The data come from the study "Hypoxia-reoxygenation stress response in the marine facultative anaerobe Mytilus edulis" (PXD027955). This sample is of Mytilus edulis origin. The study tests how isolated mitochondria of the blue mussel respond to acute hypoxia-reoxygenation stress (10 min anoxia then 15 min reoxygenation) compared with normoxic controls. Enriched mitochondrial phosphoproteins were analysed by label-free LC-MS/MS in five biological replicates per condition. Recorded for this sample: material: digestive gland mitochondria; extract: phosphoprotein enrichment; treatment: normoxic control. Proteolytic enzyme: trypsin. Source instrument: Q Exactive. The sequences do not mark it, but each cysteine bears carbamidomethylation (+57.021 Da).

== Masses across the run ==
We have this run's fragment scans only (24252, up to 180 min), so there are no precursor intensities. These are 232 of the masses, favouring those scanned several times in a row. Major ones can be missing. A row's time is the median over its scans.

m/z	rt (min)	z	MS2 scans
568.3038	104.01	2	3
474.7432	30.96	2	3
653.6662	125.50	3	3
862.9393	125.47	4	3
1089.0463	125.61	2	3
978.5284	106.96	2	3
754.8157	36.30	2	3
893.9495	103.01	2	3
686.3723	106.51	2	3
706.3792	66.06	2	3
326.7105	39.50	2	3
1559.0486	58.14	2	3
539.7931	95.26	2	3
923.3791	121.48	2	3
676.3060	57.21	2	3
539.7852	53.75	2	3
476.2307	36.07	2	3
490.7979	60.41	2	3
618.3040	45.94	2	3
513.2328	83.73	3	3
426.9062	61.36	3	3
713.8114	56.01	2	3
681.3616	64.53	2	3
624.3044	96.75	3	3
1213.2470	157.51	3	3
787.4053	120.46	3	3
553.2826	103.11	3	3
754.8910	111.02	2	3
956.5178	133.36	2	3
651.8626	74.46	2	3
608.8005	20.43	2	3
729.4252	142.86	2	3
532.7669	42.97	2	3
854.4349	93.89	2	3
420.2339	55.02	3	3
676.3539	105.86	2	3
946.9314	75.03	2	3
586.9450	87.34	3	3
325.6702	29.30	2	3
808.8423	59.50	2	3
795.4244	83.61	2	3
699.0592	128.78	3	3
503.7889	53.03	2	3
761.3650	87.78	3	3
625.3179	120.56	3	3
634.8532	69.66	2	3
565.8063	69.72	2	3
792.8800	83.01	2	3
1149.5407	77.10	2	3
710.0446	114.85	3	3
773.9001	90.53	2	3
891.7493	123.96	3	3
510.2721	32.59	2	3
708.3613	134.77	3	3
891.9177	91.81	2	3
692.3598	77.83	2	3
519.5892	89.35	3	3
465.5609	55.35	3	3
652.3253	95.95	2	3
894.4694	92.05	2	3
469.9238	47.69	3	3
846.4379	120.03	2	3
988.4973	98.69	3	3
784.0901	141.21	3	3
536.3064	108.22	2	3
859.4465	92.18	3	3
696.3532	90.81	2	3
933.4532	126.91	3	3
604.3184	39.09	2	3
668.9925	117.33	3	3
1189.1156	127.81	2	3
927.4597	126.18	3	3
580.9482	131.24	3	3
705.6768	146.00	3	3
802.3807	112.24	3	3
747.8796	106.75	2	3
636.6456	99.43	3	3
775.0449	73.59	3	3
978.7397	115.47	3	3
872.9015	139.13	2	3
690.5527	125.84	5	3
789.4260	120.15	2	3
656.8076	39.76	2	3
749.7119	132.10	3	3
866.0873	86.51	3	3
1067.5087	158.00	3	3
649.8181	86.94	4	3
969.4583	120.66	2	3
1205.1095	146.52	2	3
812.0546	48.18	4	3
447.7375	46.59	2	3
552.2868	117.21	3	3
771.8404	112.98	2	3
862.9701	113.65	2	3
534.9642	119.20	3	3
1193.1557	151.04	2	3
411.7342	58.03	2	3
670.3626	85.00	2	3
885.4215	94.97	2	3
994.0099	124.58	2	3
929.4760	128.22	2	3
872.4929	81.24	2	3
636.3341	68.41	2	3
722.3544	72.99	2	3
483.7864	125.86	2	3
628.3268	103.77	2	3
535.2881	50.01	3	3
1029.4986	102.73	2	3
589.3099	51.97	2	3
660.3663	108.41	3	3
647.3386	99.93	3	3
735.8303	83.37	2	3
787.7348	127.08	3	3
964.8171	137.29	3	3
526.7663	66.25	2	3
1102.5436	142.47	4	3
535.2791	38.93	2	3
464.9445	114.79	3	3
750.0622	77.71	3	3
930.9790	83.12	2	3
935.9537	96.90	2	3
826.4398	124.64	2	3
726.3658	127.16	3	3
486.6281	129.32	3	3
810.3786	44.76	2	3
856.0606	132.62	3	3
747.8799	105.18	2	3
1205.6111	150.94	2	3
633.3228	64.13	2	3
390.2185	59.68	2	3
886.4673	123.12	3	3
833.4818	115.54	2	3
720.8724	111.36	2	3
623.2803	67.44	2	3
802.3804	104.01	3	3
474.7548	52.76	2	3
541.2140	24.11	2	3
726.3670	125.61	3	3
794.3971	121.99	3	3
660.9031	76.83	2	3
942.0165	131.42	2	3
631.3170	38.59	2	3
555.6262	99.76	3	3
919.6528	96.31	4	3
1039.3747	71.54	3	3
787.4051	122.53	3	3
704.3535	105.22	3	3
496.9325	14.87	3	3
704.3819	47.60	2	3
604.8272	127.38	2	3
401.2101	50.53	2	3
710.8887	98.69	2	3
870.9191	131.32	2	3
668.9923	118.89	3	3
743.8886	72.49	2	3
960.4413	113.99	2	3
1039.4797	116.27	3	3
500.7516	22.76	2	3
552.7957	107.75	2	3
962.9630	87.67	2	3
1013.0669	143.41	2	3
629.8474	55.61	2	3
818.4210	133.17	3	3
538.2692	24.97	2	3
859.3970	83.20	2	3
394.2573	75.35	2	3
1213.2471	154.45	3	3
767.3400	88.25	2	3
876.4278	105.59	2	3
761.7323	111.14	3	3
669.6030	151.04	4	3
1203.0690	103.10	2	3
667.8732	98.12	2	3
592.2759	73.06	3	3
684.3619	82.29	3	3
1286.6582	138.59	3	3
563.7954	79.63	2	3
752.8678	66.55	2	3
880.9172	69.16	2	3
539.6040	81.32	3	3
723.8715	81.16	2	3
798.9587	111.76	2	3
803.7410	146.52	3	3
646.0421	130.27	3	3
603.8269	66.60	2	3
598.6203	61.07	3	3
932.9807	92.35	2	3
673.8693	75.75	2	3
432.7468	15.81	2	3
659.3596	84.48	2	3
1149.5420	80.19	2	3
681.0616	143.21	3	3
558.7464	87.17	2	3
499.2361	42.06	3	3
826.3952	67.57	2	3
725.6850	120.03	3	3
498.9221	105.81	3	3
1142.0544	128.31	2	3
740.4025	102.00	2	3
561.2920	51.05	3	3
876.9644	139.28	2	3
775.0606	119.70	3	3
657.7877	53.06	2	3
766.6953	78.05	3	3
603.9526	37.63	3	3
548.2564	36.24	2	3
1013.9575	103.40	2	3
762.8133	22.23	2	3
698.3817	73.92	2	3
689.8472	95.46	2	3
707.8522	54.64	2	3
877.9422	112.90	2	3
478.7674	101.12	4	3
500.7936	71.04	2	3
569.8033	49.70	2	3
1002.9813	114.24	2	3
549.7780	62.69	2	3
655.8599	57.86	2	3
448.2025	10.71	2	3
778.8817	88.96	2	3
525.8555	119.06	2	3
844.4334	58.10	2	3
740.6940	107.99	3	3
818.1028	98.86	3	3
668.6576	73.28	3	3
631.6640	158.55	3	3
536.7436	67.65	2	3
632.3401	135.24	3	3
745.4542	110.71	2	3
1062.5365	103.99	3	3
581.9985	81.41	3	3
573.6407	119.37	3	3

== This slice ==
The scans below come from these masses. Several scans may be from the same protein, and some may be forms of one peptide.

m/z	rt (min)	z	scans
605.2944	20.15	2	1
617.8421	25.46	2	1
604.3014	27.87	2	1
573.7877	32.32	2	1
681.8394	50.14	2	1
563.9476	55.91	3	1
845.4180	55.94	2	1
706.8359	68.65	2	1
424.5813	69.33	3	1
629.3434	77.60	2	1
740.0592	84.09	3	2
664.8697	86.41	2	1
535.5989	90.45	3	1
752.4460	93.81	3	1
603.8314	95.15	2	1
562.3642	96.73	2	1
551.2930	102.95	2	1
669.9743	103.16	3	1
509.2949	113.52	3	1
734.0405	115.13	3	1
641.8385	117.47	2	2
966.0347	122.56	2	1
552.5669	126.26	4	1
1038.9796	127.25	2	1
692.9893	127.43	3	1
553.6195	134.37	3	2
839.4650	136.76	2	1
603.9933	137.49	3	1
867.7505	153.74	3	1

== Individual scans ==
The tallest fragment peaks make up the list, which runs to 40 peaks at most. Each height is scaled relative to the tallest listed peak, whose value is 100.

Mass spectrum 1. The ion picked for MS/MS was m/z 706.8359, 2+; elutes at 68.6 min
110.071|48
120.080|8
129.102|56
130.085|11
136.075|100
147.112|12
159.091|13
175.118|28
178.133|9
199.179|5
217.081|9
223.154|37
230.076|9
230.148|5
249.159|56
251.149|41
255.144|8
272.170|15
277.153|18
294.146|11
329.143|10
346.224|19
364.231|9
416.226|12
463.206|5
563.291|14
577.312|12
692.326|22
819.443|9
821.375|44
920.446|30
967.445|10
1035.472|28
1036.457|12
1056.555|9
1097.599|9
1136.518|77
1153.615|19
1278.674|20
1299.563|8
Candidate peptides: {"LYTDVEEQYPR": "99%"}
From: NAA15_16 (MEDL_42731, A0A8S3TFE1)
Peak identities:
imm Y 136.075
y9 1136.518
a2 249.159
y6 821.375
y7 920.446
y8 1035.472
y1 175.118
y5 692.326
b2 277.153
y2 272.170
y4 563.291
int(TD) 217.081
y2-17 255.144

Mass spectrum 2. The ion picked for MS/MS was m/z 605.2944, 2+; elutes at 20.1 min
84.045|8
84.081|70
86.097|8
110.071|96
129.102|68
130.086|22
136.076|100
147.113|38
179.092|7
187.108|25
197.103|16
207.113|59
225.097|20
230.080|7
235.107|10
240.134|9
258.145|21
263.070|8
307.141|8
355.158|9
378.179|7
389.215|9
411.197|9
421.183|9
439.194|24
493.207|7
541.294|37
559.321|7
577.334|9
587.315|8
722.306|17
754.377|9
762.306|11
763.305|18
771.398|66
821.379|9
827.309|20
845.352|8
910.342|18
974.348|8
Candidate peptides: {"DVSHPDAVNQK": "99%"}
From: GTP-binding protein 6 (MEDL_26414, A0A8S3S661)
Peak identities:
imm H 110.071
imm K-17 84.081
y1-18 129.102
y7 771.398
y1 147.113
a2 187.108
b4 439.194
y1-17 130.086
y2-17 258.145
b7 722.306
b4-18 421.183
b8 821.379
y3 389.215
y7-17 754.377
b8^2 411.197
imm Q-17 84.045
y5 559.321

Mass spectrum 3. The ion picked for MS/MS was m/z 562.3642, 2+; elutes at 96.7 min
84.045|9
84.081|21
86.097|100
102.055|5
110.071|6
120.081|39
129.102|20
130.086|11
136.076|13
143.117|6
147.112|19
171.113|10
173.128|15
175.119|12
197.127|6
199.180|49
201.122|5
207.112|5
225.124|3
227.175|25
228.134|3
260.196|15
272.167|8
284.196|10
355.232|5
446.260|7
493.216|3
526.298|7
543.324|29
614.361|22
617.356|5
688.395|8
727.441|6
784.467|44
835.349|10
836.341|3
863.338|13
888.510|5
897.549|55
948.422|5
Candidate peptides: {"LILGLAPTGLR": "99%"}
From: SLC5A11 (MEDL_37269, A0A8S3SZE4)
Peak identities:
imm L/I 86.097
y9 897.549
a2 199.180
y8 784.467
y5 543.324
b2 227.175
y6 614.361
y1 175.119
int(ILG) 284.196
int(LG) 171.113
y5^2 272.167
y5-17 526.298
y7 727.441
int(LG-28) 143.117
int(LGLA) 355.232

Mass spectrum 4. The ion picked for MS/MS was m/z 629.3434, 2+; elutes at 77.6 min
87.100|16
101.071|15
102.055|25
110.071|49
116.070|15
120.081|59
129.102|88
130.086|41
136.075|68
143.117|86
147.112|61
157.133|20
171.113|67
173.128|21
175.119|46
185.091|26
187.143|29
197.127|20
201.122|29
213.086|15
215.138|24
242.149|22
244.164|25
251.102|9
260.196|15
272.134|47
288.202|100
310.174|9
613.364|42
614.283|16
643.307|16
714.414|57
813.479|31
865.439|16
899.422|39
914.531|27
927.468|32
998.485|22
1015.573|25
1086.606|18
Candidate peptides: {"RN[+0.9840]GGDIVGEVLK": "85%"}
From: 2-hydroxyacyl-CoA lyase 2 (MEDL_56214, A0A8S3UCU0)
Peak identities:
y1-18 129.102
y1 147.112
b2 272.134
y1-17 130.086
b9 899.422
imm E 102.055
b10 998.485
b6 614.283
y2 260.196

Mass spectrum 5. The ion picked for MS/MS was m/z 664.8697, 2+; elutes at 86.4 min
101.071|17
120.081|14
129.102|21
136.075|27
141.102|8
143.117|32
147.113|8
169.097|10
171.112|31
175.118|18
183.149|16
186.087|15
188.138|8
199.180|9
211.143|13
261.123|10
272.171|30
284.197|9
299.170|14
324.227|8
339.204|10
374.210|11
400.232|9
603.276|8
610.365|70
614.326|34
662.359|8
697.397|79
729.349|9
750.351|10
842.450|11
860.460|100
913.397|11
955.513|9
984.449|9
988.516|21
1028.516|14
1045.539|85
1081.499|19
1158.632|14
Candidate peptides: {"GLLGQYSPIQPR": "99%"}
From: 2-hydroxyacyl-CoA lyase 2 (MEDL_56214, A0A8S3UCU0)
Peak identities:
y7 860.460
y9 1045.539
y6 697.397
y5 610.365
b6-18 614.326
a2 143.117
b2 171.112
y2 272.171
imm Y 136.075
y8 988.516
y1 175.118
imm Q 101.071
int(PI-28) 183.149
int(GQ) 186.087
y9-17 1028.516
int(LGQ) 299.170
y10 1158.632
int(PI) 211.143
y7-18 842.450
int(PIQ) 339.204
y3 400.232
b3 284.197

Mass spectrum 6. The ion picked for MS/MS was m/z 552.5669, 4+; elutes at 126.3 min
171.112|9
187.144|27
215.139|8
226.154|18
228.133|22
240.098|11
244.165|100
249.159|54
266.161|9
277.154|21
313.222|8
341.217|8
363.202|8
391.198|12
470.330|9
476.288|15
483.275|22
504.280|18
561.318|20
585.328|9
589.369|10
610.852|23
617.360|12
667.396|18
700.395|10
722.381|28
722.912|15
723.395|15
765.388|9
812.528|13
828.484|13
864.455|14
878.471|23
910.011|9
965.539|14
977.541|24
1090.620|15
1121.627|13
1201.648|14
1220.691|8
Candidate peptides: {"YLLGGLEQLVGVHKDDLLPK": "99%"}
From: Eukaryotic translation initiation factor 5 (MEDL_11671, A0A8S3QMP5)
Peak identities:
y2 244.165
a2 249.159
y11^2 610.852
y8^2 483.275
int(LGG) 228.133
b2 277.154
y10^2 561.318
y12^2 667.396
y2-18 226.154
b5 504.280
a5 476.288
y13-17^2 722.912
y8 965.539
y7 828.484
y10 1121.627
b6 617.360
y6 700.395
a6 589.369
y4 470.330
int(LG) 171.112
int(HK) 266.161
int(QLV) 341.217
y11 1220.691

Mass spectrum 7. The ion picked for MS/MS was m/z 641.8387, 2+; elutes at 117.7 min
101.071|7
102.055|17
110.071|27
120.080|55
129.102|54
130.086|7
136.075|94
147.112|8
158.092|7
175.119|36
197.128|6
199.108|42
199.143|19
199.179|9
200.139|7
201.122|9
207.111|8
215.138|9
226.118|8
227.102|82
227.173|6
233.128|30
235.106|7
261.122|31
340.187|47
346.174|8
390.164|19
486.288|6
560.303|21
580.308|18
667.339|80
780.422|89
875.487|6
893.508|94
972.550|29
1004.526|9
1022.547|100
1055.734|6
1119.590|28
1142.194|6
Candidate peptides: {"YPELLSYLER": "99%"}
From: GST (MEDL_20040, A0A8S3RG91)
Peak identities:
y8 1022.547
imm Y 136.075
y7 893.508
y6 780.422
int(PE) 227.102
y5 667.339
int(PEL) 340.187
int(PE-28) 199.108
y1 175.119
b2 261.122
a2 233.128
y9 1119.590
y9^2 560.303
b3 390.164
y4 580.308
imm E 102.055
int(LL-28) 199.179
int(LS) 201.122
y1-17 158.092
y7-18 875.487
int(LL) 227.173

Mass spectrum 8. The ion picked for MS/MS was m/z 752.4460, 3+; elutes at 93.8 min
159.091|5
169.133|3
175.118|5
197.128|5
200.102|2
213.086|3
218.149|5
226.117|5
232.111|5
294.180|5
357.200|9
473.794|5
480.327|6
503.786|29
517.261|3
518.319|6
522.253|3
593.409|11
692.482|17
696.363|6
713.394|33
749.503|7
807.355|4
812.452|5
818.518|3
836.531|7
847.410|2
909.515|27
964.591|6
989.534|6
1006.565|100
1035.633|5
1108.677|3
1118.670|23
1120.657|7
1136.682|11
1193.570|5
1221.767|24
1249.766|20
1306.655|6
Candidate peptides: {"RPLILVGSQATLPPVPAEQLR": "99%"}
From: 2-hydroxyacyl-CoA lyase 2 (MEDL_56214, A0A8S3UCU0)
Peak identities:
y9 1006.565
y6 713.394
y9^2 503.786
y8 909.515
a12 1221.767
b11-18 1118.670
b12 1249.766
b6 692.482
b5 593.409
b11 1136.682
y6^2 357.200
b8 836.531
b7 749.503
b4 480.327
b10^2 518.319
y9-17 989.534
b9 964.591
y6-17 696.363
b9-18^2 473.794
int(PPV) 294.180
y7 812.452
int(PV) 197.128
b10 1035.633
y1 175.118
int(PV-28) 169.133
b8-18 818.518
a11 1108.677
int(QA) 200.102

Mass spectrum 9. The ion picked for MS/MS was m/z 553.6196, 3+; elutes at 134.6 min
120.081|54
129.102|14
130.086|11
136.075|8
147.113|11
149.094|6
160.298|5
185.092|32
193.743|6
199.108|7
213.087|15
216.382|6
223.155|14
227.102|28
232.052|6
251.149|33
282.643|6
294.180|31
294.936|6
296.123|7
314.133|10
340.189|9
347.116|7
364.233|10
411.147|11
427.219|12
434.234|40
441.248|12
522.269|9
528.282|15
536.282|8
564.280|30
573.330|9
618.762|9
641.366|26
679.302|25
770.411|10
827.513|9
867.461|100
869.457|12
Candidate peptides: {"DPDTIHLPELSFFK": "99%"}
From: ST13 (MEDL_22120, A0A8S3RF16)
Peak identities:
y7 867.461
imm F 120.081
y7^2 434.234
int(IH) 251.149
a2 185.092
y2 294.180
int(PDTIH) 564.280
int(PE) 227.102
y5 641.366
b6 679.302
y4 528.282
b2 213.087
y1-18 129.102
int(IH-28) 223.155
int(PDTI) 427.219
y3 441.248
y1 147.113
b4-18 411.147
y1-17 130.086
y6 770.411
int(IHL) 364.233
int(PDT) 314.133
int(LPE) 340.189
int(PE-28) 199.108
int(PDT-18) 296.123

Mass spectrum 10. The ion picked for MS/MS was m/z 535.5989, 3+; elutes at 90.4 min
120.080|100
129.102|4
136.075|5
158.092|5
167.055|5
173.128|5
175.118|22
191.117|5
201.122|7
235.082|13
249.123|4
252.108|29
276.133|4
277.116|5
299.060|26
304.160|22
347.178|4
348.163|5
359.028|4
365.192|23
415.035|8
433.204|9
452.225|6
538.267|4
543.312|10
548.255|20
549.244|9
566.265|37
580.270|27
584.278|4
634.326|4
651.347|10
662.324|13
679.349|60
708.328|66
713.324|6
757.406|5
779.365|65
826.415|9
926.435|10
Candidate peptides: {"NHISNLFAGAFEER": "99%"}
From: 2-hydroxyacyl-CoA lyase 2 (MEDL_56214, A0A8S3UCU0)
Peak identities:
imm F 120.080
y6 708.328
y7 779.365
b6 679.349
b5 566.265
b2 252.108
y4 580.270
b3 365.192
y2 304.160
y1 175.118
b5-18 548.255
b6-17 662.324
b2-17 235.082
y8 926.435
y3 433.204
b5-17 549.244
b7 826.415
int(IS) 201.122
b4 452.225
int(FE) 277.116
y1-17 158.092
int(IS-28) 173.128
b3-17 348.163
int(FAG) 276.133
int(FE-28) 249.123
b3-18 347.178

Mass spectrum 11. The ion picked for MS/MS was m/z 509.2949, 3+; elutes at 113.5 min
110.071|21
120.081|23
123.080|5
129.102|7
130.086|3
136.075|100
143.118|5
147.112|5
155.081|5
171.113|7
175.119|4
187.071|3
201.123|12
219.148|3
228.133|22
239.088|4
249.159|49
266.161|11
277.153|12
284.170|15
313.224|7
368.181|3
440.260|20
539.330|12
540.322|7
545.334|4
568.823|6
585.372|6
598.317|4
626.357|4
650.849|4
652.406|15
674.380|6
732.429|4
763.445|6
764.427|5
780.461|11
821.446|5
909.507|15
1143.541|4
Against scan 6, the neutral mass is about 681.38 Da lighter. Shared peaks include that scan's b2. Moved by the same mass: that scan's y7 to 147.112 (y1 here), y8 to 284.170 (y2 here), y10 to 440.260 (y4 here).
Candidate peptides: {"YLLGGLEQLVGVHK": "99%"}
From: Eukaryotic translation initiation factor 5 (MEDL_11671, A0A8S3QMP5)
Peak identities:
imm Y 136.075
a2 249.159
int(LGG) 228.133
imm H 110.071
y4 440.260
y8 909.507
y6 652.406
y2 284.170
b2 277.153
y5 539.330
y2-18 266.161
y7 780.461
y1-18 129.102
int(LG) 171.113
y10^2 540.322
y7-17 763.445
y11^2 568.823
y1 147.112
int(LG-28) 143.118
y1-17 130.086

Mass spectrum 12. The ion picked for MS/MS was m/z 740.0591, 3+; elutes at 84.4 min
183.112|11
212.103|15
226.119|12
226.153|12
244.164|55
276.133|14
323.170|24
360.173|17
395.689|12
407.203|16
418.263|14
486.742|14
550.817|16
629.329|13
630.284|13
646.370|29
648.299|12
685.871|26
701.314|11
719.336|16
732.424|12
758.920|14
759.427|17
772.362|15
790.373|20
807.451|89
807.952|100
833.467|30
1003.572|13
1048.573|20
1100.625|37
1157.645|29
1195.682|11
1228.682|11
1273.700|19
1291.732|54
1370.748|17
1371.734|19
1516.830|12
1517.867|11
Candidate peptides: {"M[+15.9949]SGTVGVAAVTAGPGLTNTVTAVK": "90%"}
From: 2-hydroxyacyl-CoA lyase 2 (MEDL_56214, A0A8S3UCU0)
Peak identities:
y11 1100.625
y8 833.467
y12 1157.645
b9 790.373
y11^2 550.817
b8 719.336
b9-18 772.362
int(GPG) 212.103
y4 418.263
b7-18 630.284
y10 1003.572
b7 648.299
y7 732.424
int(AGP) 226.119
y13 1228.682

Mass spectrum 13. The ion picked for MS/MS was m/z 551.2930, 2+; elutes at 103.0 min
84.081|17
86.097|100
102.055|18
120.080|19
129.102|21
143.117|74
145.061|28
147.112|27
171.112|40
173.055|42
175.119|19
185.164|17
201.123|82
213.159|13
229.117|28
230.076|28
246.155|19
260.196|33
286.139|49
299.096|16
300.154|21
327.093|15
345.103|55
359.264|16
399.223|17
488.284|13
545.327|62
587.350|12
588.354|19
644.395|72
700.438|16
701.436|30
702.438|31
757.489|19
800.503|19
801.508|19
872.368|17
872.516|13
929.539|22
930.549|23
Candidate peptides: {"N[+0.9840]GGDIVGEVLK": "98%"}
From: 2-hydroxyacyl-CoA lyase 2 (MEDL_56214, A0A8S3UCU0)
Peak identities:
imm L/I 86.097
int(DI-28) 201.123
y6 644.395
y5 545.327
b4 345.103
int(GDI) 286.139
b2 173.055
y2 260.196
int(DI) 229.117
b3 230.076
a2 145.061
y1 147.112
y1-18 129.102
imm E 102.055
imm K-17 84.081
int(IVGE) 399.223
int(IV-28) 185.164
y3 359.264
b4-18 327.093
int(IV) 213.159

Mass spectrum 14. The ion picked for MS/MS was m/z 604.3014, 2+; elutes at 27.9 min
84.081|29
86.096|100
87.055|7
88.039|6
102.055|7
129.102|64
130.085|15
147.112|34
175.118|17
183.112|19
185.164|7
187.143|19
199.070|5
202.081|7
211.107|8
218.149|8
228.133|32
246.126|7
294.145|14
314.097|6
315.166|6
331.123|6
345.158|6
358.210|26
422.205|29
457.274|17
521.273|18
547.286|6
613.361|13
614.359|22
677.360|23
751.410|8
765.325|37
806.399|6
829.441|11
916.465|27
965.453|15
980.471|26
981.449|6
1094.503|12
Candidate peptides: {"INSSEGVVGAM[+15.9949]K": "99%"}
From: Eukaryotic translation initiation factor 5 (MEDL_11671, A0A8S3QMP5)
Peak identities:
imm L/I 86.096
y1-18 129.102
y1 147.112
b2 228.133
y4 422.205
imm K-17 84.081
y10-64 916.465
y10 980.471
y4-64 358.210
y7 677.360
y5 521.273
y5-64 457.274
y1-17 130.085
y2 294.145
y7-64 613.361
y11 1094.503
y9-64 829.441
b2-17 211.107
imm E 102.055
imm N 87.055
int(NS) 202.081
y8 806.399
b3 315.166

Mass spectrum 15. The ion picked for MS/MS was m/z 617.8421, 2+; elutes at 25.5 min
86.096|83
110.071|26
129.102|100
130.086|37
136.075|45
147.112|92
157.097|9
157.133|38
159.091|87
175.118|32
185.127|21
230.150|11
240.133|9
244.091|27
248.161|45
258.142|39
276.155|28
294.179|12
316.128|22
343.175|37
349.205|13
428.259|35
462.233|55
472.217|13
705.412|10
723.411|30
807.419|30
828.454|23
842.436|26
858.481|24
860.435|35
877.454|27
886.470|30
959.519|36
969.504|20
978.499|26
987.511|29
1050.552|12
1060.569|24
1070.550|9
Candidate peptides: {"ALSRPPTYTTK": "99%"}
From: Eukaryotic translation initiation factor 5 (MEDL_11671, A0A8S3QMP5)
Peak identities:
y1-18 129.102
y1 147.112
imm L/I 86.096
y2 248.161
imm Y 136.075
a2 157.133
y1-17 130.086
a9 959.519
b4 428.259
b7 723.411
y7 807.419
b8 886.470
b9 987.511
a8 858.481
b2 185.127
b9-18 969.504
y3 349.205
y9 1050.552
y2-18 230.150
b10-18 1070.550

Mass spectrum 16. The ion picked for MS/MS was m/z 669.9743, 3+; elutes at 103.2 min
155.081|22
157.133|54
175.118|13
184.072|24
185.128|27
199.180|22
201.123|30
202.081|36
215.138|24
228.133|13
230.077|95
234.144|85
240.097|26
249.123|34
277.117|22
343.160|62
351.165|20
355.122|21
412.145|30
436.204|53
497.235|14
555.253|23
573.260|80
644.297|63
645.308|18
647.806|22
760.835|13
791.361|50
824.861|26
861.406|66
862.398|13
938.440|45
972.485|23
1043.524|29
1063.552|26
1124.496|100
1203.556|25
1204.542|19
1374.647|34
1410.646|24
Candidate peptides: {"NDLQQDGIGEFFAHSDSK": "99%"}
From: VPS13A_C (MEDL_35130, A0A8S3SSJ1)
Peak identities:
y10 1124.496
b2 230.077
y2 234.144
y5 573.260
y6 644.297
b3 343.160
y4 436.204
y7 791.361
y8 938.440
a2 202.081
int(EF-28) 249.123
y15-17^2 824.861
y5-18 555.253
int(EF) 277.117
y12^2 647.806
y14-17^2 760.835
int(GIG) 228.133

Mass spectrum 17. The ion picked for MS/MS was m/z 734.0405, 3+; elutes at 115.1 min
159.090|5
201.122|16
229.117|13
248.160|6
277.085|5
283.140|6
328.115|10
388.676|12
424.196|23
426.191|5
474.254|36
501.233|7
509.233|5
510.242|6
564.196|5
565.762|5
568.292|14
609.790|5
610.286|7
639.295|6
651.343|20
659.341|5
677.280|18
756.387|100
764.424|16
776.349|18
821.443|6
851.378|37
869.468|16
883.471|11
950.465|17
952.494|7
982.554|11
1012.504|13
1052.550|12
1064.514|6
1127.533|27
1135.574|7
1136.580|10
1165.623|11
Candidate peptides: {"M[+15.9949]EDTAIVAATQALIPGQPETK": "99%"}
From: VPS13A_C (MEDL_35130, A0A8S3SSJ1)
Peak identities:
y7 756.387
y4 474.254
b6 677.280
b7 776.349
y8 869.468
y4-17^2 229.117
y9 982.554
b3-64 328.115
int(PGQPET) 610.286
int(PGQ) 283.140
y2 248.160
b5 564.196
y6 659.341
int(PGQPE) 509.233
b2 277.085

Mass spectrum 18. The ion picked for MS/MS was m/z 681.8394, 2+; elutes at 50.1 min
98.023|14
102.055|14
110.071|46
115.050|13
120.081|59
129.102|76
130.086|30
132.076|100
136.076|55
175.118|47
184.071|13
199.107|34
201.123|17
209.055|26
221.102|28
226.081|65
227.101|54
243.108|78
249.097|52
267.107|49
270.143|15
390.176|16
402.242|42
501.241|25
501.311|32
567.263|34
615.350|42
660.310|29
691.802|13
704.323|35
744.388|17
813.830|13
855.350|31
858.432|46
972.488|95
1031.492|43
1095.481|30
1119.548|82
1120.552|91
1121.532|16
Candidate peptides: {"NQFNNENVNLR at M+1": "90%"}
From: CARD domain-containing protein (MEDL_3203, A0A8S3PVS4)
Peak identities:
y8 972.488
y9 M+1 1120.552
y9 1119.548
b2 243.108
b2-17 226.081
imm F 120.081
y1 175.118
y7 858.432
y5 615.350
y3 402.242
y4 501.311
y6 744.388
b3 390.176
imm E 102.055

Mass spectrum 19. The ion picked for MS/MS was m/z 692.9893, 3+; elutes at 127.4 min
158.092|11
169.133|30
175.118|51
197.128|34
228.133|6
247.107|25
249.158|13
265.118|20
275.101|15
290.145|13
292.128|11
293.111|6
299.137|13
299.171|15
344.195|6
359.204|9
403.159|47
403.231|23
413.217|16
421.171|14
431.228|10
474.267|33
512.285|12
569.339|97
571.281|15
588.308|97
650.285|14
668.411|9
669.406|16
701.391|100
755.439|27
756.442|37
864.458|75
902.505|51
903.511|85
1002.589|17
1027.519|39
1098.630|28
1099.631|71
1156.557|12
Candidate peptides: {"EYQLNDSAEYYLNALDR": "99%"}
From: Guanine nucleotide-binding protein G(i) subunit alpha (MEDL_25129, A0A8S3RSG3)
Peak identities:
y6 701.391
y5 588.308
y7 864.458
y1 175.118
b3-18 403.159
y8 1027.519
y4 474.267
y3 403.231
a2 265.118
int(LNA) 299.171
b2-18 275.101
y5-17 571.281
b3 421.171
y2 290.145
y9 1156.557
y1-17 158.092
int(YQ) 292.128
b2 293.111
int(LN) 228.133

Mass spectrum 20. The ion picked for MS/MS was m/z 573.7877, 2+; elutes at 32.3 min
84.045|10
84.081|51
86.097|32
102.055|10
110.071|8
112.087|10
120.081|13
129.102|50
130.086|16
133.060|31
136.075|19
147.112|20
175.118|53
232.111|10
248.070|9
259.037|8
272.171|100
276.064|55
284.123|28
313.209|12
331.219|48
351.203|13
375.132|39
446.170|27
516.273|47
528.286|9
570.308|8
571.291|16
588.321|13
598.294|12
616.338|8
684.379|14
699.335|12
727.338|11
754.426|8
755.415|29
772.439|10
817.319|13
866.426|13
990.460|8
Candidate peptides: {"DCVAIAADRR": "99%"}
From: Proteasome subunit beta (MEDL_2024, A0A8S3PRZ5)
Peak identities:
b2 276.064
y1 175.118
y2 331.219
y9^2 516.273
b3 375.132
imm L/I 86.097
y7-17 755.415
b4 446.170
y5-17 571.291
y6-17 684.379
y6^2 351.203
y5 588.321
y2-18 313.209
imm R-17 112.087
y7 772.439
a2 248.070
y5-18 570.308
y7-18 754.426

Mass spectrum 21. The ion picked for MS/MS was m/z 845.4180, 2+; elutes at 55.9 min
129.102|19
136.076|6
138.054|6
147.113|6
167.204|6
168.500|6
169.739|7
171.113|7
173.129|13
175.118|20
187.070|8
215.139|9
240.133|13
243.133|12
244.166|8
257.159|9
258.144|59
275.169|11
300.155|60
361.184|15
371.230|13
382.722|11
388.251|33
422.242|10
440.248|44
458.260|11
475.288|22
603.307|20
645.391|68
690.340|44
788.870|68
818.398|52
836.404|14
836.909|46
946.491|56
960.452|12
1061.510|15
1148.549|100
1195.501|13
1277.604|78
Candidate peptides: {"IGELESDKQSLEGER": "99%"}
From: CARD domain-containing protein (MEDL_3203, A0A8S3PVS4)
Peak identities:
y10 1148.549
y11 1277.604
y14^2 788.870
b3 300.155
y8 946.491
y7 818.398
prec-17^2 836.909
y6 690.340
y1 175.118
y5 603.307
y9 1061.510
y3 361.184
prec-18^2 836.404
int(EL) 243.133
int(KQ) 257.159
int(EL-28) 215.139
int(GE) 187.070
b2 171.113

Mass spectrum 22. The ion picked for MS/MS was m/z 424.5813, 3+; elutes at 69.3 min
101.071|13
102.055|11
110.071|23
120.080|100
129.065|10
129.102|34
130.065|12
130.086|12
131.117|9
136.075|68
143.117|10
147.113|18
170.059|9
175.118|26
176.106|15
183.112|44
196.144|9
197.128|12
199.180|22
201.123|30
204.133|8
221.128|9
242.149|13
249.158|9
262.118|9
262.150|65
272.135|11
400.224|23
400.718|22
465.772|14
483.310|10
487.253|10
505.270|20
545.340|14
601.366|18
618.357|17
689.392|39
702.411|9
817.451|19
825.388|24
Candidate peptides: {"EVLLQAIKDSR": "99%"}
From: 2-hydroxyacyl-CoA lyase 2 (MEDL_56214, A0A8S3UCU0)
Peak identities:
y2 262.150
y6 689.392
a2 201.123
y1 175.118
y7-18^2 400.224
y7-17^2 400.718
y4 505.270
y7 817.451
y5 618.357
y8^2 465.772
imm Q 101.071
a1 102.055

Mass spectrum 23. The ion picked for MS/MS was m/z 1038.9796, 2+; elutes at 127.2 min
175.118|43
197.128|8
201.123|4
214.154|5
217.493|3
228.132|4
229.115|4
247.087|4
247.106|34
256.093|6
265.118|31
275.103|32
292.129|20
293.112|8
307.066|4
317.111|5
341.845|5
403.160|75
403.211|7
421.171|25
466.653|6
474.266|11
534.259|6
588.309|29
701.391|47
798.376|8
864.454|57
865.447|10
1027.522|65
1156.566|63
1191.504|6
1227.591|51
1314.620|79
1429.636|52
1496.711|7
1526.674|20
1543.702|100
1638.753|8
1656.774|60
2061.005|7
The same neutral mass as scan 19, at another charge and at about the same time. Shared peaks include scan 19's b3, y1, y4, y5, y6, y7, y8 and y9.
Candidate peptides: {"EYQLNDSAEYYLNALDR": "99%"}
From: Guanine nucleotide-binding protein G(i) subunit alpha (MEDL_25129, A0A8S3RSG3)
Peak identities:
y13 1543.702
y11 1314.620
b3-18 403.160
y8 1027.522
y9 1156.566
y14 1656.774
y7 864.454
y12 1429.636
y10 1227.591
y6 701.391
y1 175.118
b2-18 275.103
a2 265.118
y5 588.309
b3 421.171
y13-17 1526.674
int(YQ) 292.129
y4 474.266
b2 293.112
y14-18 1638.753
b4 534.259
int(NDS) 317.111
int(LN) 228.132

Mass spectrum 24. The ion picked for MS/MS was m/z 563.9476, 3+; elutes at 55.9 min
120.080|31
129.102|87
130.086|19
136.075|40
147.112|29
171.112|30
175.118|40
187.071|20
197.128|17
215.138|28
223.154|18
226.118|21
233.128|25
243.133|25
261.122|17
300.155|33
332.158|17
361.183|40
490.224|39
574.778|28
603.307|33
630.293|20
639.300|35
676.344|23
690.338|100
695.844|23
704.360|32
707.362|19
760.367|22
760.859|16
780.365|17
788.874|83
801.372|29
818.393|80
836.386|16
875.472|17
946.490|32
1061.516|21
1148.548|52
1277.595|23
Same neutral mass as scan 21, at another charge and at about the same time. Shared peaks include scan 21's y5, y6, y7, y8, y9, y10, y11 and y14^2.
Candidate peptides: {"IGELESDKQSLEGER": "99%"}
From: CARD domain-containing protein (MEDL_3203, A0A8S3PVS4)
Peak identities:
y6 690.338
y14^2 788.874
y7 818.393
y10 1148.548
y3 361.183
y1 175.118
y4 490.224
y11^2 639.300
b3 300.155
y5 603.307
y8 946.490
b2 171.112
y7-17 801.372
y10^2 574.778
int(EL-28) 215.138
int(EL) 243.133
y12^2 695.844
y11 1277.595
y13^2 760.367
y9 1061.516
int(GE) 187.071
y11-18^2 630.293
y14-17^2 780.365

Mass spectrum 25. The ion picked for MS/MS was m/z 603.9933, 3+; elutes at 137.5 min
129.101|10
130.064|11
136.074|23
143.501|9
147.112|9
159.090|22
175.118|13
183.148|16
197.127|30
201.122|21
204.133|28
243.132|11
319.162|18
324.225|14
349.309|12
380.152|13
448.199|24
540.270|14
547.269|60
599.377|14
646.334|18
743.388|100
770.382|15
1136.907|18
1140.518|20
Candidate peptides: {"LSVWEPLLEPVVEDGK": "99%"}
From: VPS13A_C (MEDL_35130, A0A8S3SSJ1)
Peak identities:
y7 743.388
y5 547.269
int(PV) 197.127
y2 204.133
y4 448.199
imm W 159.090
b2 201.122
y3 319.162
y6 646.334
int(PLL) 324.225
int(LE) 243.132
y1-18 129.101
y1 147.112

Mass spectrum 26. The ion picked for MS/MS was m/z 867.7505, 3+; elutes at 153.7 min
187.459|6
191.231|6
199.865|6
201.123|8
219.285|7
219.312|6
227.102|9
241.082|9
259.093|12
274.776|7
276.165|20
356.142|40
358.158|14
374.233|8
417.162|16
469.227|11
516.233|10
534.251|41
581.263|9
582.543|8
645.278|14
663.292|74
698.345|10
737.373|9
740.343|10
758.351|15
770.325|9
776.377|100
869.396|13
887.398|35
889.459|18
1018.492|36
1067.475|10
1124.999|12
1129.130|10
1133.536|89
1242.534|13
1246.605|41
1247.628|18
Candidate peptides: {"TGEEVELEPEEILDELIEEETR": "99%"}
From: VPS13A_C (MEDL_35130, A0A8S3SSJ1)
Peak identities:
y6 776.377
y9 1133.536
y5 663.292
y4 534.251
y10 1246.605
int(EPE) 356.142
y8 1018.492
b8 887.398
y2 276.165
y7 889.459
b4 417.162
b7 758.351
b6 645.278
int(EEV) 358.158
b11 1242.534
b8-18 869.396
int(EE) 259.093
int(ELEP) 469.227
b5 516.233
b7-18 740.343
int(EE-18) 241.082
int(EP) 227.102

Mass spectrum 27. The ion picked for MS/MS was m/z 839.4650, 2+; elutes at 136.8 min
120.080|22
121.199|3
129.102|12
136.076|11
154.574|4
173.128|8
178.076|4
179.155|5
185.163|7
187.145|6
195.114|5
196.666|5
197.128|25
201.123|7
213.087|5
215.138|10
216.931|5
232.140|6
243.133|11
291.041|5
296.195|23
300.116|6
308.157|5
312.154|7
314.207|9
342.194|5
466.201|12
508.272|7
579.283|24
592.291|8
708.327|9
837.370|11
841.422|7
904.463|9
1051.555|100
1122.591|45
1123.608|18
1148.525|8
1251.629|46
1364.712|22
Candidate peptides: {"ITVLEAPIFYIGEGR": "99%"}
From: DUF7064 domain-containing protein (MEDL_12730, A0A8S3QS58)
Peak identities:
y9 1051.555
y11 1251.629
y10 1122.591
b2-18 197.128
b3-18 296.195
y12 1364.712
imm F 120.080
int(LE) 243.133
imm Y 136.076
b2 215.138
b3 314.207
int(TV-28) 173.128
y7 841.422
int(TV) 201.123
a2 187.145
y2 232.140

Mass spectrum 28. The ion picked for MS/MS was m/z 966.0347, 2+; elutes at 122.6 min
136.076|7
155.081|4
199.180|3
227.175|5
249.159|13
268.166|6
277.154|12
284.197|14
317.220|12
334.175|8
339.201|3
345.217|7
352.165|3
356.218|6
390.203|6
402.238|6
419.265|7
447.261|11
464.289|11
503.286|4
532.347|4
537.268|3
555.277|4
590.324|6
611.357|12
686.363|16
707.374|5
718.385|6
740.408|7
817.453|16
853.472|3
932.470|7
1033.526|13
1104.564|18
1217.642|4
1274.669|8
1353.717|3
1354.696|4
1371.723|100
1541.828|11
Candidate peptides: {"LYIGLPGLATDVQTVSQR": "99%"}
From: Proteasome subunit beta (MEDL_2024, A0A8S3PRZ5)
Peak identities:
y13 1371.723
y10 1104.564
y7 817.453
y13^2 686.363
int(IGL) 284.197
a2 249.159
y9 1033.526
b2 277.154
b4 447.261
int(YIG) 334.175
y12 1274.669
a4 419.265
imm Y 136.076
y8 932.470
int(GLP) 268.166
y5 590.324
y6 718.385
int(PG) 155.081
y11 1217.642
y13-17 1354.696
int(PGLATD) 555.277
y13-18 1353.717
int(PGLA) 339.201

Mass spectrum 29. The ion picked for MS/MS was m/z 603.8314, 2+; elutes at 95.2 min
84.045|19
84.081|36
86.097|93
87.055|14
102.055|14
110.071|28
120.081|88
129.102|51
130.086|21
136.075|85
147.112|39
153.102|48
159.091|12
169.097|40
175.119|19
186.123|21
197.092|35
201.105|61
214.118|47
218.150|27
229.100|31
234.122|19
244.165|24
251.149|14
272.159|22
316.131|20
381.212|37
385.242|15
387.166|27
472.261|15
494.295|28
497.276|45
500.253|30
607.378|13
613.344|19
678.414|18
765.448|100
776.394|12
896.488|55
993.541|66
Candidate peptides: {"VNPMSALLYAK": "99%"}
From: ST13 (MEDL_22120, A0A8S3RF16)
Peak identities:
y7 765.448
imm L/I 86.097
imm Y 136.075
y9 993.541
int(PM-28) 201.105
y8 896.488
y1-18 129.102
b2 214.118
y9^2 497.276
y1 147.112
y3 381.212
imm K-17 84.081
b2-17 197.092
int(PM) 229.100
int(PMSAL) 500.253
y4 494.295
y2 218.150
int(PMSA) 387.166
int(SAL) 272.159
a2 186.123
y1-17 130.086
int(PMS) 316.131
y6 678.414
int(SALL) 385.242
imm N 87.055
y5 607.378

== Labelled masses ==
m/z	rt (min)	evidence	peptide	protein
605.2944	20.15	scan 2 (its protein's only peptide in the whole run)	DVSHPDAVNQK	GTP-binding protein 6 (A0A8S3S661) (rests on one peptide)
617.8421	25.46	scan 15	ALSRPPTYTTK	Eukaryotic translation initiation factor 5 (A0A8S3QMP5)
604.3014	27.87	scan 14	INSSEGVVGAM[+15.9949]K	Eukaryotic translation initiation factor 5 (A0A8S3QMP5)
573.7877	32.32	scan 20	DCVAIAADRR	Proteasome subunit beta (A0A8S3PRZ5)
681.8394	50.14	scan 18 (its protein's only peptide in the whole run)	NQFNNENVNLR at M+1	CARD domain-containing protein (A0A8S3PVS4) (rests on one peptide)
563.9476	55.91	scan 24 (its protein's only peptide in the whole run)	IGELESDKQSLEGER	CARD domain-containing protein (A0A8S3PVS4) (rests on one peptide)
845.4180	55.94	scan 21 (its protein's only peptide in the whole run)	IGELESDKQSLEGER	CARD domain-containing protein (A0A8S3PVS4) (rests on one peptide)
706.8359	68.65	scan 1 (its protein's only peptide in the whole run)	LYTDVEEQYPR	NAA15_16 (A0A8S3TFE1) (rests on one peptide)
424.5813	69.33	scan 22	EVLLQAIKDSR	2-hydroxyacyl-CoA lyase 2 (A0A8S3UCU0)
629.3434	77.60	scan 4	RN[+0.9840]GGDIVGEVLK	2-hydroxyacyl-CoA lyase 2 (A0A8S3UCU0)
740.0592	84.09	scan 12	M[+15.9949]SGTVGVAAVTAGPGLTNTVTAVK	2-hydroxyacyl-CoA lyase 2 (A0A8S3UCU0)
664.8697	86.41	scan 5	GLLGQYSPIQPR	2-hydroxyacyl-CoA lyase 2 (A0A8S3UCU0)
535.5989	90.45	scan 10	NHISNLFAGAFEER	2-hydroxyacyl-CoA lyase 2 (A0A8S3UCU0)
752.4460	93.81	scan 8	RPLILVGSQATLPPVPAEQLR	2-hydroxyacyl-CoA lyase 2 (A0A8S3UCU0)
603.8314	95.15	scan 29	VNPMSALLYAK	ST13 (A0A8S3RF16)
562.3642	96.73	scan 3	LILGLAPTGLR	SLC5A11 (A0A8S3SZE4)
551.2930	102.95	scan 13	N[+0.9840]GGDIVGEVLK	2-hydroxyacyl-CoA lyase 2 (A0A8S3UCU0)
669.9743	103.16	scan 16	NDLQQDGIGEFFAHSDSK	VPS13A_C (A0A8S3SSJ1)
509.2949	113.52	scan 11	YLLGGLEQLVGVHK	Eukaryotic translation initiation factor 5 (A0A8S3QMP5)
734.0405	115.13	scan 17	M[+15.9949]EDTAIVAATQALIPGQPETK	VPS13A_C (A0A8S3SSJ1)
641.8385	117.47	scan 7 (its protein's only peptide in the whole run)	YPELLSYLER	GST (A0A8S3RG91) (rests on one peptide)
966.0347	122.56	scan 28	LYIGLPGLATDVQTVSQR	Proteasome subunit beta (A0A8S3PRZ5)
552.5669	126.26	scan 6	YLLGGLEQLVGVHKDDLLPK	Eukaryotic translation initiation factor 5 (A0A8S3QMP5)
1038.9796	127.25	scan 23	EYQLNDSAEYYLNALDR	Guanine nucleotide-binding protein G(i) subunit alpha (A0A8S3RSG3)
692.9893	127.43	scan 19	EYQLNDSAEYYLNALDR	Guanine nucleotide-binding protein G(i) subunit alpha (A0A8S3RSG3)
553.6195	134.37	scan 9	DPDTIHLPELSFFK	ST13 (A0A8S3RF16)
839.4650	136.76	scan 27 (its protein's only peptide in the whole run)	ITVLEAPIFYIGEGR	DUF7064 domain-containing protein (A0A8S3QS58) (rests on one peptide)
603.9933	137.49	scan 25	LSVWEPLLEPVVEDGK	VPS13A_C (A0A8S3SSJ1)
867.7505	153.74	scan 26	TGEEVELEPEEILDELIEEETR	VPS13A_C (A0A8S3SSJ1)

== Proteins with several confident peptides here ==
- Scans 4, 5, 8, 10, 12, 13 and 22: 7 peptides of 2-hydroxyacyl-CoA lyase 2 (MEDL_56214, A0A8S3UCU0). These scans cover residues 52-63, 128-151, 261-274, 303-323, 341-352 and 617-627 of its 650 residues.
- Scans 6, 11, 14 and 15: 4 peptides of Eukaryotic translation initiation factor 5 (MEDL_11671, A0A8S3QMP5). These scans cover residues 49-59, 265-276 and 328-347 of its 440 residues.
- Scans 9 and 29: 2 peptides of ST13 (MEDL_22120, A0A8S3RF16). These scans cover residues 19-32 and 144-154 of its 401 residues.
- Scans 16, 17, 25 and 26: 4 peptides of VPS13A_C (MEDL_35130, A0A8S3SSJ1). These scans cover residues 257-277, 1080-1101, 1162-1177 and 1886-1903 of its 2539 residues.
- Scans 18, 21 and 24: 2 peptides of CARD domain-containing protein (MEDL_3203, A0A8S3PVS4). These scans cover residues 168-178 and 392-406 of its 1058 residues.
- Scans 20 and 28: 2 peptides of Proteasome subunit beta (MEDL_2024, A0A8S3PRZ5). These scans cover residues 18-27 and 49-66 of its 205 residues.